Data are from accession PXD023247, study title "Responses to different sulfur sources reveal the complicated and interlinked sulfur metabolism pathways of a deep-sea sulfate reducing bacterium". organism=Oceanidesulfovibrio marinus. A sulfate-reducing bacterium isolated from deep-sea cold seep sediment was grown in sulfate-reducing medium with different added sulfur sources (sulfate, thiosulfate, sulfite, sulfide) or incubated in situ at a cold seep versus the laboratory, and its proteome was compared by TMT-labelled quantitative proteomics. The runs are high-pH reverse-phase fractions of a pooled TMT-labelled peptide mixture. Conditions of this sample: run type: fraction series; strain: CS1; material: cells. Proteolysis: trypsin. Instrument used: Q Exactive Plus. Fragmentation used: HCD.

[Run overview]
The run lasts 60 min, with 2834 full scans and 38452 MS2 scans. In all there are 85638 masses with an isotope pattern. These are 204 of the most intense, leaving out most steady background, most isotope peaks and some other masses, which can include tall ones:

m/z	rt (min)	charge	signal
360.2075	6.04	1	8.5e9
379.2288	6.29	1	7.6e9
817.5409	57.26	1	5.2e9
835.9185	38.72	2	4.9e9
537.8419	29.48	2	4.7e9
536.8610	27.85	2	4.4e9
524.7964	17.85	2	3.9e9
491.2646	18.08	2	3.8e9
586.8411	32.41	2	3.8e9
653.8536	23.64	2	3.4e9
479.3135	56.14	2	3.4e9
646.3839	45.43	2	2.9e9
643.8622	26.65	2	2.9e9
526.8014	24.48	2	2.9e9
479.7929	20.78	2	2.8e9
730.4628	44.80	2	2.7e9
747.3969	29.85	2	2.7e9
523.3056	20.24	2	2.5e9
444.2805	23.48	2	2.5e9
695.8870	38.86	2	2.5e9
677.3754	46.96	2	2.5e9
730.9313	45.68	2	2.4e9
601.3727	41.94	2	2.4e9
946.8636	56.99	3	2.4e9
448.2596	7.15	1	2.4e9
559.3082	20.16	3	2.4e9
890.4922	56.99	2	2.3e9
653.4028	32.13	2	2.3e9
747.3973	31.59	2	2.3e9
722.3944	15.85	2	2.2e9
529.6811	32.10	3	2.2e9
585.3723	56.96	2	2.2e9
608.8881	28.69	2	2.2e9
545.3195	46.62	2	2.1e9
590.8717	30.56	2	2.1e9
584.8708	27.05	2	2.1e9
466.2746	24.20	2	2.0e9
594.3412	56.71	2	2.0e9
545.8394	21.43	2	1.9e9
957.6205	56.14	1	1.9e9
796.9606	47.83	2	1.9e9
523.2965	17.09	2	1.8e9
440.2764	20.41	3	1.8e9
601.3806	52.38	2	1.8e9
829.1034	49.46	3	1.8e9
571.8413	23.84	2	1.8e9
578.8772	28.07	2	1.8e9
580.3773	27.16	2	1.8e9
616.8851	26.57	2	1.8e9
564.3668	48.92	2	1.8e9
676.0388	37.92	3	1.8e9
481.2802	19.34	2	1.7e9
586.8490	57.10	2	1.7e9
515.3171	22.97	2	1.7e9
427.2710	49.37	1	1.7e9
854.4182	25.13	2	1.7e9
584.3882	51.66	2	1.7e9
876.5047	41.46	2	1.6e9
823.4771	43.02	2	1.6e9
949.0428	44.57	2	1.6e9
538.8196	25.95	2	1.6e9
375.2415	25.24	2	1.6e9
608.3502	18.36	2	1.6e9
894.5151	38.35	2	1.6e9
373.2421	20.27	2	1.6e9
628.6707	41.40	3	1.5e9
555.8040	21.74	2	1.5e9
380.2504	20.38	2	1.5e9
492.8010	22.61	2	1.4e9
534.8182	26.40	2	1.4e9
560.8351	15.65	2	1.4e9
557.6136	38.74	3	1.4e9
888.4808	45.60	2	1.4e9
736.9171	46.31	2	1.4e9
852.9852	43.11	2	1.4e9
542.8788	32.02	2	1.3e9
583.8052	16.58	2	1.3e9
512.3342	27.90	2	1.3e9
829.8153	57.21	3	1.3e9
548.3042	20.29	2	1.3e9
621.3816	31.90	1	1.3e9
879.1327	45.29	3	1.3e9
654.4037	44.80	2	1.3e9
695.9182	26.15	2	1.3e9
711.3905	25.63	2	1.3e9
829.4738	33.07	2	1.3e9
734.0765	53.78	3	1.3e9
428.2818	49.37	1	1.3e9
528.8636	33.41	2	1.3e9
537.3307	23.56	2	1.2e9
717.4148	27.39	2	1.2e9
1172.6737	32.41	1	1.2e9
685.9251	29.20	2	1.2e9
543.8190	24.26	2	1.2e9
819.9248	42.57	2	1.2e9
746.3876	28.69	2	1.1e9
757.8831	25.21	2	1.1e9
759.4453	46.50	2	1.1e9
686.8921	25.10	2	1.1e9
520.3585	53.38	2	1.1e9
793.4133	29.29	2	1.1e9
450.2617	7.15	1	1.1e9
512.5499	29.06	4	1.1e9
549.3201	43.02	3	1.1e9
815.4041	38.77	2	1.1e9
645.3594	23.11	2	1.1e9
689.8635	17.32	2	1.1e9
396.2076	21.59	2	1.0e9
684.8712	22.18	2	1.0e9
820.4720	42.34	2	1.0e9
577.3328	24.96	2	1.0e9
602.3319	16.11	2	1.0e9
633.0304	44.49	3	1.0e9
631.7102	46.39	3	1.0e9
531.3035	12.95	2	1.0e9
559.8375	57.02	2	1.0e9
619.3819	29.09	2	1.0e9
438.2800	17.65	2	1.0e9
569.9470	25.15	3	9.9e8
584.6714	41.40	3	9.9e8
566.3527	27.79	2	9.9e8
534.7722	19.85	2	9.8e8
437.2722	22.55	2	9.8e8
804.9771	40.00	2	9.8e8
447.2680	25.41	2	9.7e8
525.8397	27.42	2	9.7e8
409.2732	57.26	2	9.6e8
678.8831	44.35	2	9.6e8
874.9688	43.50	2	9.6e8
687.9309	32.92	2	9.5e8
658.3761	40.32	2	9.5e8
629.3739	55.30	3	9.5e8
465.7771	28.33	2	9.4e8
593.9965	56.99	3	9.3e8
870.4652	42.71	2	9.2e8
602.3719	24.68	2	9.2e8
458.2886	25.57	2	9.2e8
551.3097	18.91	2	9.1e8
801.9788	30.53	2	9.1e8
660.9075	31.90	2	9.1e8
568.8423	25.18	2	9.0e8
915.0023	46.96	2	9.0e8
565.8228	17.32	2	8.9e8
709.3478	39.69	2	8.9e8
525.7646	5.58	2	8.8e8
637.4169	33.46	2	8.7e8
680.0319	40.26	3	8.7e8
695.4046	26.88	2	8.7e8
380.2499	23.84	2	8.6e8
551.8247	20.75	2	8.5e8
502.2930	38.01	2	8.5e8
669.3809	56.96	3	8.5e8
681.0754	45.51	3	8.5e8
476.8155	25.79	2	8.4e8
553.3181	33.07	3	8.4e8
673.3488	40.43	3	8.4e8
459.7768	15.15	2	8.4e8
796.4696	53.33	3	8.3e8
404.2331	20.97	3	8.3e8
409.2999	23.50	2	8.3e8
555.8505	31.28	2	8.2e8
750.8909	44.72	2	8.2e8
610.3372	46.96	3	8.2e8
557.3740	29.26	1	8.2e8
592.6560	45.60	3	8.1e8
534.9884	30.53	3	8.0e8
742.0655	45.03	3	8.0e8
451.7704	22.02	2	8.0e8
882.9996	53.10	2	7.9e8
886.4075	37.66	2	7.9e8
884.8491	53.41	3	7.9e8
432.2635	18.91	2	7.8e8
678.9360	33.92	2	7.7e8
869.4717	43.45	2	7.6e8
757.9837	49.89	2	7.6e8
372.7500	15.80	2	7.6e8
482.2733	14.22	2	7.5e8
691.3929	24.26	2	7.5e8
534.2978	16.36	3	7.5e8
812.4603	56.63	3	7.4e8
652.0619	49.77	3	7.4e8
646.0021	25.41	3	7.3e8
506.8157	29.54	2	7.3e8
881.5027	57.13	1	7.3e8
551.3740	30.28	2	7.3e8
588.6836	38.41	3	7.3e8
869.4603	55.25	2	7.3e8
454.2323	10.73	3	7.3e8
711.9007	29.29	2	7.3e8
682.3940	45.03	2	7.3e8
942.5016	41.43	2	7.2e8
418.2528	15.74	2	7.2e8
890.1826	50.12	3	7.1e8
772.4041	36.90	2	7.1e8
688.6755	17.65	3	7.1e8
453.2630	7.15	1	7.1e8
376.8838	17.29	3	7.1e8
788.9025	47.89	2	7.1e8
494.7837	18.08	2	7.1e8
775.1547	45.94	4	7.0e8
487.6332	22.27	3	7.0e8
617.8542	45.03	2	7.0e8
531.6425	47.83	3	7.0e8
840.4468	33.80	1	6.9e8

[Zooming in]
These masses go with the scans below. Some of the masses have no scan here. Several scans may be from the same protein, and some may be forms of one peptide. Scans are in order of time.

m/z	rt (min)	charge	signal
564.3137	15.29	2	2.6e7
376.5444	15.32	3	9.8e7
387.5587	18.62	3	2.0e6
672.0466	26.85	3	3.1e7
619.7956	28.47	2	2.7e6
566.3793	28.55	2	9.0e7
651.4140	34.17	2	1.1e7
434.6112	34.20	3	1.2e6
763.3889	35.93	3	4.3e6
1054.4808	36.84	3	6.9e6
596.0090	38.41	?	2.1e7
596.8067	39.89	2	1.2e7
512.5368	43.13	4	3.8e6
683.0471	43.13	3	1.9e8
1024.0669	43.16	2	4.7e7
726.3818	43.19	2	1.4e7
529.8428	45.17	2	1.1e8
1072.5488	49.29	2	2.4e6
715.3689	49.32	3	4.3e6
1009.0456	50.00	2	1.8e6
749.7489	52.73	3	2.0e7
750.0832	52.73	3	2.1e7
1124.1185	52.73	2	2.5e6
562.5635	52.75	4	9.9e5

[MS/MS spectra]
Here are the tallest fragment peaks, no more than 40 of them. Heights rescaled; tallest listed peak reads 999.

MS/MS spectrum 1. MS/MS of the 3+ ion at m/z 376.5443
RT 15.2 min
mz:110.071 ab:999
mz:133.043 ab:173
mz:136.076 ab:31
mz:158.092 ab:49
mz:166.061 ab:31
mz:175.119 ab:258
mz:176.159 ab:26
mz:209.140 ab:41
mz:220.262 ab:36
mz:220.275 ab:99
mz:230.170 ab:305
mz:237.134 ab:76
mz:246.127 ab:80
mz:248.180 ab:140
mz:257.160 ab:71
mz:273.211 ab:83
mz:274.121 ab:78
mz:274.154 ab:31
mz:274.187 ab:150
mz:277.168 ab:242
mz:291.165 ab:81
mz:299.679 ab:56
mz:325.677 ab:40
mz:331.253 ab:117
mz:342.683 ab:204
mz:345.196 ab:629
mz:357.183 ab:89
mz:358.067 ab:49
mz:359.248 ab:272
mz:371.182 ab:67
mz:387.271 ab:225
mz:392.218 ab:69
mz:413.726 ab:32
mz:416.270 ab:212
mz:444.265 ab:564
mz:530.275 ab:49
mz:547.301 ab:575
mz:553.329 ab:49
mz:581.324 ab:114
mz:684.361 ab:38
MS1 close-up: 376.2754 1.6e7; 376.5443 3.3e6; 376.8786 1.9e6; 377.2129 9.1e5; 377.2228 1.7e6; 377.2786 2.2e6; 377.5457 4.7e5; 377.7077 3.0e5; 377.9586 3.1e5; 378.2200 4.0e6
Putative peptide: (tmt)-DVHC(cam)IVR
Estimated confidence: 99%
Protein: Adenylosuccinate synthetase (purA, A0ABX6NJT5)
Fragment matches: y1 = 175.119 | y2 = 274.187 | y3 = 387.271 | y4 = 547.301 | y4(2+) = 274.154 | y5 = 684.361 | y5(2+) = 342.683 | y6(2+) = 392.218 | b1 = 345.196 | b2 = 444.265 | b3 = 581.324 | b3(2+) = 291.165 | b4(2+) = 371.182 | y1-NH3 = 158.092 | y2-NH3 = 257.160 | y4-NH3 = 530.275 | a2 = 416.270 | a3 = 553.329 | internal VH-CO = 209.140 | internal VH = 237.134 | internal C(cam)I-CO = 246.127 | internal C(cam)I = 274.121 | imm. H = 110.071 | imm. C(cam) = 133.043 | intact tag = 230.170

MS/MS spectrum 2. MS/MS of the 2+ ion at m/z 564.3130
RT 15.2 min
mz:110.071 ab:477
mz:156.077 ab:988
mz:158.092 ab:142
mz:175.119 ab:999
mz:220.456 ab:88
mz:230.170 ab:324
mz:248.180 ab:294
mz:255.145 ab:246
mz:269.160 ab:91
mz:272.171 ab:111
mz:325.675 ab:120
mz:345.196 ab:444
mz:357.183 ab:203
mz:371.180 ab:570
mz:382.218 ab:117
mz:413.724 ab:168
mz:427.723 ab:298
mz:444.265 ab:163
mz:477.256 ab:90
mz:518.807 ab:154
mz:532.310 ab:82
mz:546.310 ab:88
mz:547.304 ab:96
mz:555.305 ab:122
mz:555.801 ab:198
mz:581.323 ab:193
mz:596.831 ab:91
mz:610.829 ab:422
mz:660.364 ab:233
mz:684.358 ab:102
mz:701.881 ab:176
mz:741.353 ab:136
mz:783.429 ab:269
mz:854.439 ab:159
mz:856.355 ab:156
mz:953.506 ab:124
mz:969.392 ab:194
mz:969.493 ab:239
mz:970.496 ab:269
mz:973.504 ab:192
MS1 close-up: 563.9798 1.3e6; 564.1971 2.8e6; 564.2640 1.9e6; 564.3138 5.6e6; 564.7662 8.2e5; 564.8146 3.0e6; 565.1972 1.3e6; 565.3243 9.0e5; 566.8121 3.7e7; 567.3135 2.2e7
The same neutral mass as scan 1, at another charge and at about the same time. The peaks in common include that scan's b1, b2, b3, b4(2+), y1, y4 and y5.
Putative peptide: (tmt)-DVHC(cam)IVR
Estimated confidence: 99%
Protein: Adenylosuccinate synthetase (purA, A0ABX6NJT5)
Fragment matches: y1 = 175.119 | y4 = 547.304 | y5 = 684.358 | y6 = 783.429 | b1 = 345.196 | b2 = 444.265 | b3 = 581.323 | b4 = 741.353 | b4(2+) = 371.180 | b5 = 854.439 | b5(2+) = 427.723 | b6 = 953.506 | b6(2+) = 477.256 | y1-NH3 = 158.092 | prec-H2O(2+) = 555.305 | prec-NH3(2+) = 555.801 | imm. H = 110.071 | intact tag = 230.170

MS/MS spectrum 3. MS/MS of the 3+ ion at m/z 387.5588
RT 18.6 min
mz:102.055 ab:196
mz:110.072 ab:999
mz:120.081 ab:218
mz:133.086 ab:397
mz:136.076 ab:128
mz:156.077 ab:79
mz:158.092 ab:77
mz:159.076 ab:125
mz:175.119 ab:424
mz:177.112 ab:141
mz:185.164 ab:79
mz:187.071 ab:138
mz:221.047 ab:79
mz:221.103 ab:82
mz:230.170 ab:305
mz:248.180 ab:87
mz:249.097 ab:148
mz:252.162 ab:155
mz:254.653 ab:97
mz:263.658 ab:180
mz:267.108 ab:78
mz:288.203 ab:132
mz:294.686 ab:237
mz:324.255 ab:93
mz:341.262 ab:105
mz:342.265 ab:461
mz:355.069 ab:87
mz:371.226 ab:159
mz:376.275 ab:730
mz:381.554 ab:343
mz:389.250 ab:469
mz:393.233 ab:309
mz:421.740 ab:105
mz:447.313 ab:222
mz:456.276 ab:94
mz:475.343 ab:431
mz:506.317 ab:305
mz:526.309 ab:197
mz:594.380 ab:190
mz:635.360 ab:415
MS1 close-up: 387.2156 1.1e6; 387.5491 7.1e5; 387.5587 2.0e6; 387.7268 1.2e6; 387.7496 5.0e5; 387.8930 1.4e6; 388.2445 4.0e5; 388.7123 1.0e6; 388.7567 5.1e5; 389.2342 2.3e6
Putative peptide: (tmt)-YLEHTLR
Estimated confidence: 99%
Protein: Adenylosuccinate synthetase (purA, A0ABX6NJT5)
Fragment matches: y1 = 175.119 | y2 = 288.203 | y3 = 389.250 | y4 = 526.309 | y4(2+) = 263.658 | b1 = 393.233 | b2 = 506.317 | b3 = 635.360 | y1-NH3 = 158.092 | y4-H2O(2+) = 254.653 | prec-H2O(3+) = 381.554 | internal EH-H2O = 249.097 | internal EH = 267.108 | imm. E = 102.055 | imm. H = 110.072 | imm. Y = 136.076 | intact tag = 230.170

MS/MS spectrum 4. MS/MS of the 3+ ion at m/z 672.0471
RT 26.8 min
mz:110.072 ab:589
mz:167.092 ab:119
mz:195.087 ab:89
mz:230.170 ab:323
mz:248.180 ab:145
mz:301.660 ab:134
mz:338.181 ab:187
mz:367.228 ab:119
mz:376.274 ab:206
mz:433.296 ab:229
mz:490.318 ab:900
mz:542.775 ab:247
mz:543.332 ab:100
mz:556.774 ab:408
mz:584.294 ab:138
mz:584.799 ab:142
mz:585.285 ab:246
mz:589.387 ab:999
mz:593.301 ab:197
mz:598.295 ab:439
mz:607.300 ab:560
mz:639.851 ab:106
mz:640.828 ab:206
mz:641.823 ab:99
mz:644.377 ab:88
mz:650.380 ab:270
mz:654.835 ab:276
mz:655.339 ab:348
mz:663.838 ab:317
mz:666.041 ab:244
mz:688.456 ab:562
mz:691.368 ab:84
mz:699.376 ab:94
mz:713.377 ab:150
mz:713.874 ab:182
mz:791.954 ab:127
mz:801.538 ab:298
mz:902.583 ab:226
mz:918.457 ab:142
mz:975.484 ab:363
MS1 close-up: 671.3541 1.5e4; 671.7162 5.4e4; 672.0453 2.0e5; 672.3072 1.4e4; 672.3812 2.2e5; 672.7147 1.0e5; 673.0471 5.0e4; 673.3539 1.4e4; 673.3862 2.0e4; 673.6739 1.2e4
Putative peptide: (tmt)-FQGGNNAGHTLVVGGK(tmt)
Estimated confidence: 99%
Protein: Adenylosuccinate synthetase (purA, A0ABX6NJT5)
Fragment matches: y1 = 376.274 | y2 = 433.296 | y3 = 490.318 | y4 = 589.387 | y5 = 688.456 | y6 = 801.538 | y7 = 902.583 | b7 = 918.457 | b8 = 975.484 | b9(2+) = 556.774 | b10(2+) = 607.300 | b11(2+) = 663.838 | b12(2+) = 713.377 | b10-H2O(2+) = 598.295 | b11-H2O(2+) = 654.835 | prec-H2O(3+) = 666.041 | internal GH-CO = 167.092 | internal GH = 195.087 | imm. H = 110.072 | intact tag = 230.170 | b11-H2O(2+) iso1 = 655.339 | b12(2+) iso1 = 713.874

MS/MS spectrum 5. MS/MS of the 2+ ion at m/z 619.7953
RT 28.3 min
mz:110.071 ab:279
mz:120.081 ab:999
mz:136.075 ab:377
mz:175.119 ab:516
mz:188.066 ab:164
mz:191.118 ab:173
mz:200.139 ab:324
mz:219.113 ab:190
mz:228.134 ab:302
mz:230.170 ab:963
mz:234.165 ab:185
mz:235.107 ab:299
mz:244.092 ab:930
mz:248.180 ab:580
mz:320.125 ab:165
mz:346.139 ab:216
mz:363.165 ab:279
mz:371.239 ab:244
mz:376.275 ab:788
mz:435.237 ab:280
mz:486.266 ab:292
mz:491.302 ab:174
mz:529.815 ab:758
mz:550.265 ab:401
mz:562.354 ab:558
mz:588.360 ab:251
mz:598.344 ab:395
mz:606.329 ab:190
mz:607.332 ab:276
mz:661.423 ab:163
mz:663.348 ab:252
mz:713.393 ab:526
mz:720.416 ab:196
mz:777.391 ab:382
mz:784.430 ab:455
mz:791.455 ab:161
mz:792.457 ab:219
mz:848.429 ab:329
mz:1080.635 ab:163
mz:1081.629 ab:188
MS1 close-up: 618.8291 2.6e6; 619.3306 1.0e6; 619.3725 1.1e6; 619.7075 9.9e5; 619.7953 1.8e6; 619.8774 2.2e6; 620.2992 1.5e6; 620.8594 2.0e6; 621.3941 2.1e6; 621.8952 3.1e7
Putative peptide: AGDFANLDLM(ox)R
Estimated confidence: 99%
Protein: Adenylosuccinate synthetase (purA, A0ABX6NJT5)
Fragment matches: y1 = 175.119 | y3 = 435.237 | y4 = 550.265 | y5 = 663.348 | y6 = 777.391 | y7 = 848.429 | b3 = 244.092 | y3-CH4SO = 371.239 | y4-CH4SO = 486.266 | y6-CH4SO = 713.393 | y7-CH4SO = 784.430 | internal GDF = 320.125 | imm. F = 120.081

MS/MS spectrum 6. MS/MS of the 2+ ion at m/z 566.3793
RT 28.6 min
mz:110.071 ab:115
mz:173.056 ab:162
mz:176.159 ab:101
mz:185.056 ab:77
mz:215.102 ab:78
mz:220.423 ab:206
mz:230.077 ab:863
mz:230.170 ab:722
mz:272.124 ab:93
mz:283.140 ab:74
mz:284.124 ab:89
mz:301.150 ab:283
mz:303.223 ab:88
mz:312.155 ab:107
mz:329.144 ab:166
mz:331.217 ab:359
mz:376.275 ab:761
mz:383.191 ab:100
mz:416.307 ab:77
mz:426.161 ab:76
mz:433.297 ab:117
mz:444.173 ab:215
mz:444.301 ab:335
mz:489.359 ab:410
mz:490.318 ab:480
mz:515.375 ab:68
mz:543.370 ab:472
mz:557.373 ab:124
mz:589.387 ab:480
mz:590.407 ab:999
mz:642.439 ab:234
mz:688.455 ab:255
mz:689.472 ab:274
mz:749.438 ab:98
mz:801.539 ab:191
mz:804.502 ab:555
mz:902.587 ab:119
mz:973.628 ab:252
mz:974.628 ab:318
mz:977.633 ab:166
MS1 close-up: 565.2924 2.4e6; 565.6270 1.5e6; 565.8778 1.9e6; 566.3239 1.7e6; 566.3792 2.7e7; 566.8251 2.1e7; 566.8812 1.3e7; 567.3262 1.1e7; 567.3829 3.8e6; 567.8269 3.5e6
Relative to scan 4, this peptide measures about 882.38 Da lighter. Shared peaks include scan 4's y1, y2, y3, y4, y5 and y6.
Putative peptide: (tmt)-TLVVGGK(tmt)
Estimated confidence: 99%
Protein: Adenylosuccinate synthetase (purA, A0ABX6NJT5)
Fragment matches: y1 = 376.275 | y2 = 433.297 | y3 = 490.318 | y4 = 589.387 | y5 = 688.455 | y6 = 801.539 | b1 = 331.217 | b2 = 444.301 | b3 = 543.370 | b4 = 642.439 | a1 = 303.223 | a2 = 416.307 | a3 = 515.375 | prec-H2O(2+) = 557.373 | intact tag = 230.170

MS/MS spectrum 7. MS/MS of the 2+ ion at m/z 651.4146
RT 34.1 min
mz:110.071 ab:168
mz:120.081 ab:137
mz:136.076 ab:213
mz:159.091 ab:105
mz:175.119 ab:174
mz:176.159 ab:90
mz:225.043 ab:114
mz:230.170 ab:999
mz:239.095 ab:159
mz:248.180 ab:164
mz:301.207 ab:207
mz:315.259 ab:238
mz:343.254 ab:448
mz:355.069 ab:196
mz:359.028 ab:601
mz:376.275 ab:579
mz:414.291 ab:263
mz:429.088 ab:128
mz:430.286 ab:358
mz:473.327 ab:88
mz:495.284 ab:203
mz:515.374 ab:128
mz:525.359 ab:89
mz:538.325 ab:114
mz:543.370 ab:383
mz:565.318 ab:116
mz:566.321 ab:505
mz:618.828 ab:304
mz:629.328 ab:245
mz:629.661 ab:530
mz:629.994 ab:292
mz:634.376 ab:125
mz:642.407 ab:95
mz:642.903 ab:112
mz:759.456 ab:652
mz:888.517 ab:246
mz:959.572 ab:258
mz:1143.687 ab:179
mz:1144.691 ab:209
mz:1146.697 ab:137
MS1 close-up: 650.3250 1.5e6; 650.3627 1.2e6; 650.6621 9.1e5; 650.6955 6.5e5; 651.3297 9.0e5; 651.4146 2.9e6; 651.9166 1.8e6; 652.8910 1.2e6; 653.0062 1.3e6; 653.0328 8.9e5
Putative peptide: (tmt)-ISLPTNAK(tmt)
Estimated confidence: 95%
Protein: Adenylosuccinate synthetase (purA, A0ABX6NJT5)
Fragment matches: y1 = 376.275 | y5 = 759.456 | y7 = 959.572 | b1 = 343.254 | b2 = 430.286 | b3 = 543.370 | b3-H2O = 525.359 | a1 = 315.259 | a3 = 515.374 | prec-H2O(2+) = 642.407 | prec-NH3(2+) = 642.903 | intact tag = 230.170

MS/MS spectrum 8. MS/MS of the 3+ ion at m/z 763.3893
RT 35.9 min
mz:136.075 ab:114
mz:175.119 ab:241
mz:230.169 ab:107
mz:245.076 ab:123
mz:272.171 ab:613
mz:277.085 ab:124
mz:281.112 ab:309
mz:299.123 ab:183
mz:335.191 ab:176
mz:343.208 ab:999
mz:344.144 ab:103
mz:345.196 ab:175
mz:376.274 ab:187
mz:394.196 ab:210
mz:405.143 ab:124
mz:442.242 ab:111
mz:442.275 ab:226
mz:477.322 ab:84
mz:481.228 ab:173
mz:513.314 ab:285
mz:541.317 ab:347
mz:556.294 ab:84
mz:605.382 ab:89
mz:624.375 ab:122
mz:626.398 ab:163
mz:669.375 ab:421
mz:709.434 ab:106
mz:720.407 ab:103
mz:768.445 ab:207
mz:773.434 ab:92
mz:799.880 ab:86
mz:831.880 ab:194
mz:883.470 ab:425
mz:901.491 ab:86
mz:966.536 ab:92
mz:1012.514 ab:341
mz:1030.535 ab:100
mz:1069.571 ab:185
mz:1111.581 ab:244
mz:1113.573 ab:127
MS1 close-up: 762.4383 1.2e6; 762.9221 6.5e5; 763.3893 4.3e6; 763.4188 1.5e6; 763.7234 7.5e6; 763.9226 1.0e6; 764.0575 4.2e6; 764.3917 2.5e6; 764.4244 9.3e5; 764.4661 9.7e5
Putative peptide: (tmt)-DPVQVDEVM(ox)EQM(ox)LAVAPR
Estimated confidence: 99%
Protein: Adenylosuccinate synthetase (purA, A0ABX6NJT5)
Fragment matches: y1 = 175.119 | y2 = 272.171 | y3 = 343.208 | y4 = 442.275 | y5 = 513.314 | y6 = 626.398 | y7 = 773.434 | y8 = 901.491 | y9 = 1030.535 | b1 = 345.196 | b3 = 541.317 | b4 = 669.375 | b5 = 768.445 | b6 = 883.470 | b7 = 1012.514 | b8 = 1111.581 | y7-CH4SO = 709.434 | y9-CH4SO = 966.536 | y10-CH4SO = 1113.573 | internal DE = 245.076 | internal M(ox)E = 277.085 | internal VDE = 344.144 | internal M(ox)EQ = 405.143 | intact tag = 230.169

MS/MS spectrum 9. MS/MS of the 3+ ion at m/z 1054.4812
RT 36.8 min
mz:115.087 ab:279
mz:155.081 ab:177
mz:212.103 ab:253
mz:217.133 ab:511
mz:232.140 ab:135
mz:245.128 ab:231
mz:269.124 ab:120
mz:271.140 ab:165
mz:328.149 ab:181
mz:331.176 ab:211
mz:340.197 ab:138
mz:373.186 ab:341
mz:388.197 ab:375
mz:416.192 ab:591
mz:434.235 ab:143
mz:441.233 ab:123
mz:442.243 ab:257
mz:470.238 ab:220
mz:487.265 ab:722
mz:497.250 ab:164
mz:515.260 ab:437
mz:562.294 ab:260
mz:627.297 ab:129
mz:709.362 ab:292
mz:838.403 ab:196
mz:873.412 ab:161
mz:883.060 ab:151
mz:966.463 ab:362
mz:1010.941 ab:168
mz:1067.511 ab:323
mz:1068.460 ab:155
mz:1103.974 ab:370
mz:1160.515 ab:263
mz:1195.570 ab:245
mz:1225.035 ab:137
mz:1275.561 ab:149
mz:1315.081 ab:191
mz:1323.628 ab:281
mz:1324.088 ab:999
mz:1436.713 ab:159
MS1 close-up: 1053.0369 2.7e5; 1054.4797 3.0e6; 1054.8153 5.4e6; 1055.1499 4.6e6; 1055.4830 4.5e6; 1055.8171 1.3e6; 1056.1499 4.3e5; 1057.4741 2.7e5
Putative peptide: VGGGPFPTELADC(cam)DGDHLQQTGAEFGATTGR
Estimated confidence: 99%
Protein: Adenylosuccinate synthetase (purA, A0ABX6NJT5)
Fragment matches: y2 = 232.140 | y4 = 434.235 | y6 = 562.294 | y7 = 709.362 | y8 = 838.403 | y10 = 966.463 | y11 = 1067.511 | y12 = 1195.570 | y13 = 1323.628 | y14 = 1436.713 | y17(2+) = 873.412 | y19(2+) = 1010.941 | y20(2+) = 1068.460 | y21(2+) = 1103.974 | y22(2+) = 1160.515 | y23(2+) = 1225.035 | y24(2+) = 1275.561 | y25(2+) = 1324.088 | b4 = 271.140 | b6 = 515.260 | y5-H2O = 487.265 | y25-H2O(2+) = 1315.081 | b6-H2O = 497.250 | internal GP = 155.081 | internal GGP = 212.103 | internal PF-CO = 217.133 | internal PF = 245.128 | internal GGGP = 269.124 | internal PTE = 328.149 | internal PTEL = 441.233 | internal PTELAD = 627.297

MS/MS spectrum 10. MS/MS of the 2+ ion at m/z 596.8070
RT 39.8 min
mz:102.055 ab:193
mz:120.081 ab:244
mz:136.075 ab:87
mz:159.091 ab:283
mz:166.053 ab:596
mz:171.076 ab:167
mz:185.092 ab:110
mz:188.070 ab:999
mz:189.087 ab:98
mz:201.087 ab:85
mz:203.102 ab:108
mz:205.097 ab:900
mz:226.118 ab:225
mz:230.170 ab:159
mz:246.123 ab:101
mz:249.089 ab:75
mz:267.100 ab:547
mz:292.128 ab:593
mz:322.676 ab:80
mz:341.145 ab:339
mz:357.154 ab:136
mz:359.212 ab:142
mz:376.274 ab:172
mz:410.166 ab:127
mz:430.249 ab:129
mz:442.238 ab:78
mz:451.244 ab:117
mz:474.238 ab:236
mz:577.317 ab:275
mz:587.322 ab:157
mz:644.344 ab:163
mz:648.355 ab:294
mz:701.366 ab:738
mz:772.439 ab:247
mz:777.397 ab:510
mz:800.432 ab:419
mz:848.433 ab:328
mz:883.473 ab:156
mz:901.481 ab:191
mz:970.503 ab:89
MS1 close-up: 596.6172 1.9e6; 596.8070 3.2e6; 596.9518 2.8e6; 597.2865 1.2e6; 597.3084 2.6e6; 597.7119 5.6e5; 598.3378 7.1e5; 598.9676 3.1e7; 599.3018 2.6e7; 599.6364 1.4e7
Putative peptide: (tmt)-EDIGGVTSW
Estimated confidence: 99%
Protein: Adenylosuccinate synthetase (purA, A0ABX6NJT5)
Fragment matches: y1 = 205.097 | y2 = 292.128 | b1 = 359.212 | b2 = 474.238 | b3 = 587.322 | b4 = 644.344 | b5 = 701.366 | b6 = 800.432 | b7 = 901.481 | b7-H2O = 883.473 | b8-H2O = 970.503 | a6 = 772.439 | imm. E = 102.055 | imm. W = 159.091 | intact tag = 230.170

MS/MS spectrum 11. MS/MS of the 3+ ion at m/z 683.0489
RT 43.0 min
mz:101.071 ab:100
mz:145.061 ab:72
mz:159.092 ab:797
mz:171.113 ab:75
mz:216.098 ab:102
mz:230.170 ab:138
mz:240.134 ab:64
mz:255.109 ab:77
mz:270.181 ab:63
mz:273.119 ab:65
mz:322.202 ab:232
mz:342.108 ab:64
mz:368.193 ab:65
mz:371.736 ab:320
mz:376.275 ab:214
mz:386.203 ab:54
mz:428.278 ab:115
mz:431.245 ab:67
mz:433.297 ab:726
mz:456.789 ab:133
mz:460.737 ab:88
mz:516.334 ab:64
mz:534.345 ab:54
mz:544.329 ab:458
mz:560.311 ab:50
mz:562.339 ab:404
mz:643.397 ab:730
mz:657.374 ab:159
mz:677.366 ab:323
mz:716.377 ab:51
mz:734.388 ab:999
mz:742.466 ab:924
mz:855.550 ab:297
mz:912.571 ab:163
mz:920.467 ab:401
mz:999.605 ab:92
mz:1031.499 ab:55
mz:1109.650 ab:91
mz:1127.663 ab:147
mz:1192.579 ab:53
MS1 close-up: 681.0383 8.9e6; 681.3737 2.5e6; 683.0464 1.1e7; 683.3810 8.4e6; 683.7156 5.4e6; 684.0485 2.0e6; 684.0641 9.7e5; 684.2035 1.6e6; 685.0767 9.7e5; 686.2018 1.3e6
Putative peptide: (tmt)-SNIVVLGSQWGDEGK(tmt)
Estimated confidence: 99%
Protein: Adenylosuccinate synthetase (purA, A0ABX6NJT5)
Fragment matches: y1 = 376.275 | y2 = 433.297 | y3 = 562.339 | y4 = 677.366 | y5 = 734.388 | y6 = 920.467 | y6(2+) = 460.737 | y9 = 1192.579 | b2 = 431.245 | b3 = 544.329 | b4 = 643.397 | b5 = 742.466 | b6 = 855.550 | b7 = 912.571 | b8 = 999.605 | b9 = 1127.663 | y5-H2O = 716.377 | y7-NH3 = 1031.499 | b9-H2O = 1109.650 | a3 = 516.334 | internal GS = 145.061 | internal LG = 171.113 | internal SQ = 216.098 | internal GSQ-H2O = 255.109 | internal VLG = 270.181 | internal GSQ = 273.119 | internal LGSQ = 386.203 | imm. Q = 101.071 | imm. W = 159.092 | intact tag = 230.170

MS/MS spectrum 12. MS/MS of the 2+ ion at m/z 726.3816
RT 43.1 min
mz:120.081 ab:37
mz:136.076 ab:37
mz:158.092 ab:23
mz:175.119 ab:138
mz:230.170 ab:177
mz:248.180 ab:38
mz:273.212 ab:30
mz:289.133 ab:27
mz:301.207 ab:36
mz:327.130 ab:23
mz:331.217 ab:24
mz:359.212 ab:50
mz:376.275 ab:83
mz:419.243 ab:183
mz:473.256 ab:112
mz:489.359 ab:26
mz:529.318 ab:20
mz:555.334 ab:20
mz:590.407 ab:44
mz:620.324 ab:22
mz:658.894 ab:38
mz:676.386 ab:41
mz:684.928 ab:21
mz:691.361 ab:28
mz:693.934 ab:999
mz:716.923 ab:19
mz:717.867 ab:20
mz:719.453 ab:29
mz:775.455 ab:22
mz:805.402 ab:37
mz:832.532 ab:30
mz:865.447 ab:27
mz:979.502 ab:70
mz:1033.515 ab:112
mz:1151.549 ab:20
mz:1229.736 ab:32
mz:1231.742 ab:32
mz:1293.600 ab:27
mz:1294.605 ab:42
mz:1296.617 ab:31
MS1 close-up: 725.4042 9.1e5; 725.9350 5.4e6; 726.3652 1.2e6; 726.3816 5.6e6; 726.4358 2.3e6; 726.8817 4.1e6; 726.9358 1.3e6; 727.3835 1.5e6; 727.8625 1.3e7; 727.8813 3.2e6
Putative peptide: (tmt)-AGDFANLDLMR
Estimated confidence: 99%
Protein: Adenylosuccinate synthetase (purA, A0ABX6NJT5)
Fragment matches: y1 = 175.119 | y3 = 419.243 | y8 = 979.502 | y10 = 1151.549 | b1 = 301.207 | b3 = 473.256 | b4 = 620.324 | b5 = 691.361 | b6 = 805.402 | b8 = 1033.515 | y1-NH3 = 158.092 | y2-NH3 = 289.133 | a1 = 273.212 | prec-NH3(2+) = 717.867 | imm. F = 120.081 | intact tag = 230.170

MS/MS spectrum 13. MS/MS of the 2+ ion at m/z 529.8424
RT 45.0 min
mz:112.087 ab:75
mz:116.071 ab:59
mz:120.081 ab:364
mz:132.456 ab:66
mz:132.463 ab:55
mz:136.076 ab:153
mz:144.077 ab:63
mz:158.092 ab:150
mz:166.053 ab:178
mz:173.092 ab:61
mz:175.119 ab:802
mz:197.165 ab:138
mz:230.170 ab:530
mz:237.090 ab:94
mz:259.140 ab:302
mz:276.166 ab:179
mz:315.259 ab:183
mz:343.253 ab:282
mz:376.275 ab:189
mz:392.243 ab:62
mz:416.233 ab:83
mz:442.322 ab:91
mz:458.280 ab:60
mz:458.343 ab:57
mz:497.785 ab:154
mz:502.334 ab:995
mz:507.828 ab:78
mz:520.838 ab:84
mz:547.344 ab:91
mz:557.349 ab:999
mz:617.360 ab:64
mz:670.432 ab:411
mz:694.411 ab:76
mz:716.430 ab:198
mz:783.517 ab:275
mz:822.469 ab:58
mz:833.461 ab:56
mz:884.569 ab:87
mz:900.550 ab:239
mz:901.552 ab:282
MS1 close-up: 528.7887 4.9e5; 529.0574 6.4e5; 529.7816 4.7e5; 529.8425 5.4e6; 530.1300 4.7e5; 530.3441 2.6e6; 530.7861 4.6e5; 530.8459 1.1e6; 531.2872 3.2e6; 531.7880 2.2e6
Putative peptide: (tmt)-IVDLLTR
Estimated confidence: 99%
Protein: Adenylosuccinate synthetase (purA, A0ABX6NJT5)
Fragment matches: y1 = 175.119 | y2 = 276.166 | y4 = 502.334 | y5 = 617.360 | y6 = 716.430 | b1 = 343.253 | b2 = 442.322 | b3 = 557.349 | b4 = 670.432 | b5 = 783.517 | b6 = 884.569 | y1-NH3 = 158.092 | y2-NH3 = 259.140 | a1 = 315.259 | prec-H2O(2+) = 520.838 | imm. R-NH3 = 112.087 | intact tag = 230.170

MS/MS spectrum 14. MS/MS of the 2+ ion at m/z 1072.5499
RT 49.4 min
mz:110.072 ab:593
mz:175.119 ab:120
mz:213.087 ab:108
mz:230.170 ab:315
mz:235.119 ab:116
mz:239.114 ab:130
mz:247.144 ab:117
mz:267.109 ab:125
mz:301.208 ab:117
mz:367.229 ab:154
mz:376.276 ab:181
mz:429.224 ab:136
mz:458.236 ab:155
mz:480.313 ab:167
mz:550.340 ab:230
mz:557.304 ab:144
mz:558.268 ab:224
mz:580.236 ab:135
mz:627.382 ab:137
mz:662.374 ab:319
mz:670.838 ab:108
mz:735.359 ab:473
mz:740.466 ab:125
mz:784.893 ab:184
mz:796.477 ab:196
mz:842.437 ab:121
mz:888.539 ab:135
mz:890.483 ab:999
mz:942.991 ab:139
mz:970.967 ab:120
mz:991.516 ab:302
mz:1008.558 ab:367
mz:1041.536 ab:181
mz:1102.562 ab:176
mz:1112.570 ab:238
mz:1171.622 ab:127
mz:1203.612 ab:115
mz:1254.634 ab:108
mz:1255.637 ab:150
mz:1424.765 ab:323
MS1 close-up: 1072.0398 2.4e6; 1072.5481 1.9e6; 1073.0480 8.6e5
Putative peptide: VFVDELDTLAAQGIDVGPER
Estimated confidence: 90%
Protein: Adenylosuccinate synthetase (purA, A0ABX6NJT5)
Fragment matches: y1 = 175.119 | y4 = 458.236 | y5 = 557.304 | y8 = 842.437 | y10 = 1041.536 | y11 = 1112.570 | b2 = 247.144

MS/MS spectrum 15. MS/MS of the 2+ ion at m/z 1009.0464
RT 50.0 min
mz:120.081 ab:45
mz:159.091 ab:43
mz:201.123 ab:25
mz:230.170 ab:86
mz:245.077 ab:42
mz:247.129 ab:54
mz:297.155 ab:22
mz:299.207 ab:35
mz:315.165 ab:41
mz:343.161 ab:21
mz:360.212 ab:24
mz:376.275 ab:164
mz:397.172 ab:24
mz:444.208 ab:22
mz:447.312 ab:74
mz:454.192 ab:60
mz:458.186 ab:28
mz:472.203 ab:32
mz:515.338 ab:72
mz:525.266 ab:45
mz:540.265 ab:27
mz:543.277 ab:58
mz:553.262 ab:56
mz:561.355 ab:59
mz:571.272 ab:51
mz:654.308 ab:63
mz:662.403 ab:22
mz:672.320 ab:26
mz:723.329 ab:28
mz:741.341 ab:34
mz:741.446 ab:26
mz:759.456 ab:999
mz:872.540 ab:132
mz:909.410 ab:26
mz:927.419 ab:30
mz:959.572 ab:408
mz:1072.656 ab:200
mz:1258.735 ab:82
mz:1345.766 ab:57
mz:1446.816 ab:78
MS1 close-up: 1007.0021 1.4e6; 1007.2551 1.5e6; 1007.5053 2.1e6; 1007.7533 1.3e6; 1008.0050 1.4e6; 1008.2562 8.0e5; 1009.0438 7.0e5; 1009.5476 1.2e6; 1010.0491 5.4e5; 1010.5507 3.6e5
Against scan 7, the neutral mass is about 715.26 Da heavier. The peaks in common include scan 7's y1, y5 and y7.
Putative peptide: EDIGGVTSWISLPTNAK(tmt)
Estimated confidence: 99%
Protein: Adenylosuccinate synthetase (purA, A0ABX6NJT5)
Fragment matches: y1 = 376.275 | y2 = 447.312 | y3 = 561.355 | y4 = 662.403 | y5 = 759.456 | y6 = 872.540 | y7 = 959.572 | y8 = 1072.656 | y9 = 1258.735 | y10 = 1345.766 | y11 = 1446.816 | b2 = 245.077 | b5 = 472.203 | b6 = 571.272 | b7 = 672.320 | y5-H2O = 741.446 | b4-H2O = 397.172 | b5-H2O = 454.192 | b6-H2O = 553.262 | b7-H2O = 654.308 | b8-H2O = 741.341 | b9-H2O = 927.419 | a5 = 444.208 | a6 = 543.277 | internal VT = 201.123 | internal GGVT = 315.165 | internal DIGG = 343.161 | imm. W = 159.091 | intact tag = 230.170

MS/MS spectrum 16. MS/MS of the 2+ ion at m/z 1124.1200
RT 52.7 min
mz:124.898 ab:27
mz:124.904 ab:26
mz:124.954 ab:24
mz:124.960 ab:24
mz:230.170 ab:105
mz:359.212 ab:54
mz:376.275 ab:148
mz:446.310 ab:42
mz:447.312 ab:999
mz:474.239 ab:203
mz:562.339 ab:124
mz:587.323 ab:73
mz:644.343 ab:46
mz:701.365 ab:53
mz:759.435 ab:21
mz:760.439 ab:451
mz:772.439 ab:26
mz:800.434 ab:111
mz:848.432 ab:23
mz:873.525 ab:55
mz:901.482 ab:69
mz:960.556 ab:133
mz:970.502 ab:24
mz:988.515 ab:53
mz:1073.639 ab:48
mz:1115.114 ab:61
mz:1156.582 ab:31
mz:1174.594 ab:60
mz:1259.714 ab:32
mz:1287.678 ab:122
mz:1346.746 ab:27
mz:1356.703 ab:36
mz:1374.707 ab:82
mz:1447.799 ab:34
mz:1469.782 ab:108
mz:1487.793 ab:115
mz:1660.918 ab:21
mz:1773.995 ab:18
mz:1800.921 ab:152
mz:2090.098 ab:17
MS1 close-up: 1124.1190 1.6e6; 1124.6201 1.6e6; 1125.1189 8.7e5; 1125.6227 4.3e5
Compared with scan 10, this peptide measures about 1054.63 Da heavier. Shared peaks include that scan's b1, b2, b3, b4, b5, b6 and b7. Moved by the same mass: that scan's y1 to 1259.714 (y9 here), y2 to 1346.746 (y10 here).
Putative peptide: (tmt)-EDIGGVTSWISLPTN(deam)AK(tmt)
Estimated confidence: 99%
Protein: Adenylosuccinate synthetase (purA, A0ABX6NJT5)
Fragment matches: y1 = 376.275 | y2 = 447.312 | y3 = 562.339 | y5 = 760.439 | y6 = 873.525 | y7 = 960.556 | y8 = 1073.639 | y9 = 1259.714 | y10 = 1346.746 | y11 = 1447.799 | y14 = 1660.918 | y15 = 1773.995 | b1 = 359.212 | b2 = 474.239 | b3 = 587.323 | b4 = 644.343 | b5 = 701.365 | b6 = 800.434 | b7 = 901.482 | b8 = 988.515 | b9 = 1174.594 | b10 = 1287.678 | b11 = 1374.707 | b12 = 1487.793 | b15 = 1800.921 | b8-H2O = 970.502 | b9-H2O = 1156.582 | b11-H2O = 1356.703 | b12-H2O = 1469.782 | a6 = 772.439 | prec-H2O(2+) = 1115.114 | intact tag = 230.170

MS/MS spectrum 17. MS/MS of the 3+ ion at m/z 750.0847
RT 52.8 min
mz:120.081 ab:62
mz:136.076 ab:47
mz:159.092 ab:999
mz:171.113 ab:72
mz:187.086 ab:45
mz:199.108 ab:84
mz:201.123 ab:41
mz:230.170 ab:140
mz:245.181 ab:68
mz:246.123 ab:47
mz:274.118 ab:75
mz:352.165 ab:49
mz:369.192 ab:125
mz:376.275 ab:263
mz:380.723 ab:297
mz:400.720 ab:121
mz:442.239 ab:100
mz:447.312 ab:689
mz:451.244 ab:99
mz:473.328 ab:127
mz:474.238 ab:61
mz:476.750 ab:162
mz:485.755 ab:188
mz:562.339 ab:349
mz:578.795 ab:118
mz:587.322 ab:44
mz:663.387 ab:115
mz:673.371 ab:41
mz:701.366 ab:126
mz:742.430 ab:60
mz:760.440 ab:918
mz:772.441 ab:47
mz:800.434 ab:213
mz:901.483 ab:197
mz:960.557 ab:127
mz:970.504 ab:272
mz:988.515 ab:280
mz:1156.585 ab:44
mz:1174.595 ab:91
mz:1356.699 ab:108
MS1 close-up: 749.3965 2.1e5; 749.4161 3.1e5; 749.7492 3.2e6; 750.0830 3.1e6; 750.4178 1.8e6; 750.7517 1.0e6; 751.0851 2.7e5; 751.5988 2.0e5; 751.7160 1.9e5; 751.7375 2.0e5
Putative peptide: (tmt)-EDIGGVTSWISLPTN(deam)AK(tmt) selected as M+1
Estimated confidence: 90%
Protein: Adenylosuccinate synthetase (purA, A0ABX6NJT5)
Fragment matches: y1 = 376.275 | y2 = 447.312 | y3 = 562.339 | y4 = 663.387 | y5 = 760.440 | y5(2+) = 380.723 | y7 = 960.557 | b2 = 474.238 | b3 = 587.322 | b5 = 701.366 | b6 = 800.434 | b7 = 901.483 | b8 = 988.515 | b9 = 1174.595 | y5-H2O = 742.430 | b8-H2O = 970.504 | b9-H2O = 1156.585 | b11-H2O = 1356.699 | a5 = 673.371 | a6 = 772.441 | internal IG = 171.113 | internal PT = 199.108 | internal VT = 201.123 | internal SW-CO = 246.123 | internal SW = 274.118 | imm. W = 159.092 | intact tag = 230.170

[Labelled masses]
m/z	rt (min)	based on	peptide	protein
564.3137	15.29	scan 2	(tmt)-DVHC(cam)IVR	purA
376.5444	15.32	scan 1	(tmt)-DVHC(cam)IVR	purA
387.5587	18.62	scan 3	(tmt)-YLEHTLR	purA
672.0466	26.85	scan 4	(tmt)-FQGGNNAGHTLVVGGK(tmt)	purA
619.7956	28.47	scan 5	AGDFANLDLM(ox)R	purA
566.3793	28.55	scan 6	(tmt)-TLVVGGK(tmt)	purA
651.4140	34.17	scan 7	(tmt)-ISLPTNAK(tmt)	purA
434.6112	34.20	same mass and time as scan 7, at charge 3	(tmt)-ISLPTNAK(tmt)	purA
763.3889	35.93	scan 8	(tmt)-DPVQVDEVM(ox)EQM(ox)LAVAPR	purA
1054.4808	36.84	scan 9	VGGGPFPTELADC(cam)DGDHLQQTGAEFGATTGR	purA
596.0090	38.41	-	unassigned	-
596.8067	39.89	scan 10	(tmt)-EDIGGVTSW	purA
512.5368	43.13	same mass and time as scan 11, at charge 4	(tmt)-SNIVVLGSQWGDEGK(tmt)	purA
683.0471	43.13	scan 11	(tmt)-SNIVVLGSQWGDEGK(tmt)	purA
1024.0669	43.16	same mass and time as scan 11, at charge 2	(tmt)-SNIVVLGSQWGDEGK(tmt)	purA
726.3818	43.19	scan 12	(tmt)-AGDFANLDLMR	purA
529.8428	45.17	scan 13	(tmt)-IVDLLTR	purA
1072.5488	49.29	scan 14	VFVDELDTLAAQGIDVGPER	purA
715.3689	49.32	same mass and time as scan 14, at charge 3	VFVDELDTLAAQGIDVGPER	purA
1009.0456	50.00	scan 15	EDIGGVTSWISLPTNAK(tmt)	purA
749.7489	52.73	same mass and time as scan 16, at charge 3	(tmt)-EDIGGVTSWISLPTN(deam)AK(tmt)	purA
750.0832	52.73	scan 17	(tmt)-EDIGGVTSWISLPTN(deam)AK(tmt) selected as M+1	purA
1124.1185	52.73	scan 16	(tmt)-EDIGGVTSWISLPTN(deam)AK(tmt)	purA
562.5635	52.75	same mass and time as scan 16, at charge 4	(tmt)-EDIGGVTSWISLPTN(deam)AK(tmt)	purA

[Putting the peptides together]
- Scans 1, 2, 3, 4, 5, 6, 7, 8, 9, 10, 11, 12, 13, 14, 15, 16 and 17: 13 peptides of Adenylosuccinate synthetase (purA, A0ABX6NJT5). These scans cover residues 2-16, 19-48, 78-97, 150-160, 181-198, 275-305, 381-397 and 402-408 of its 427 residues.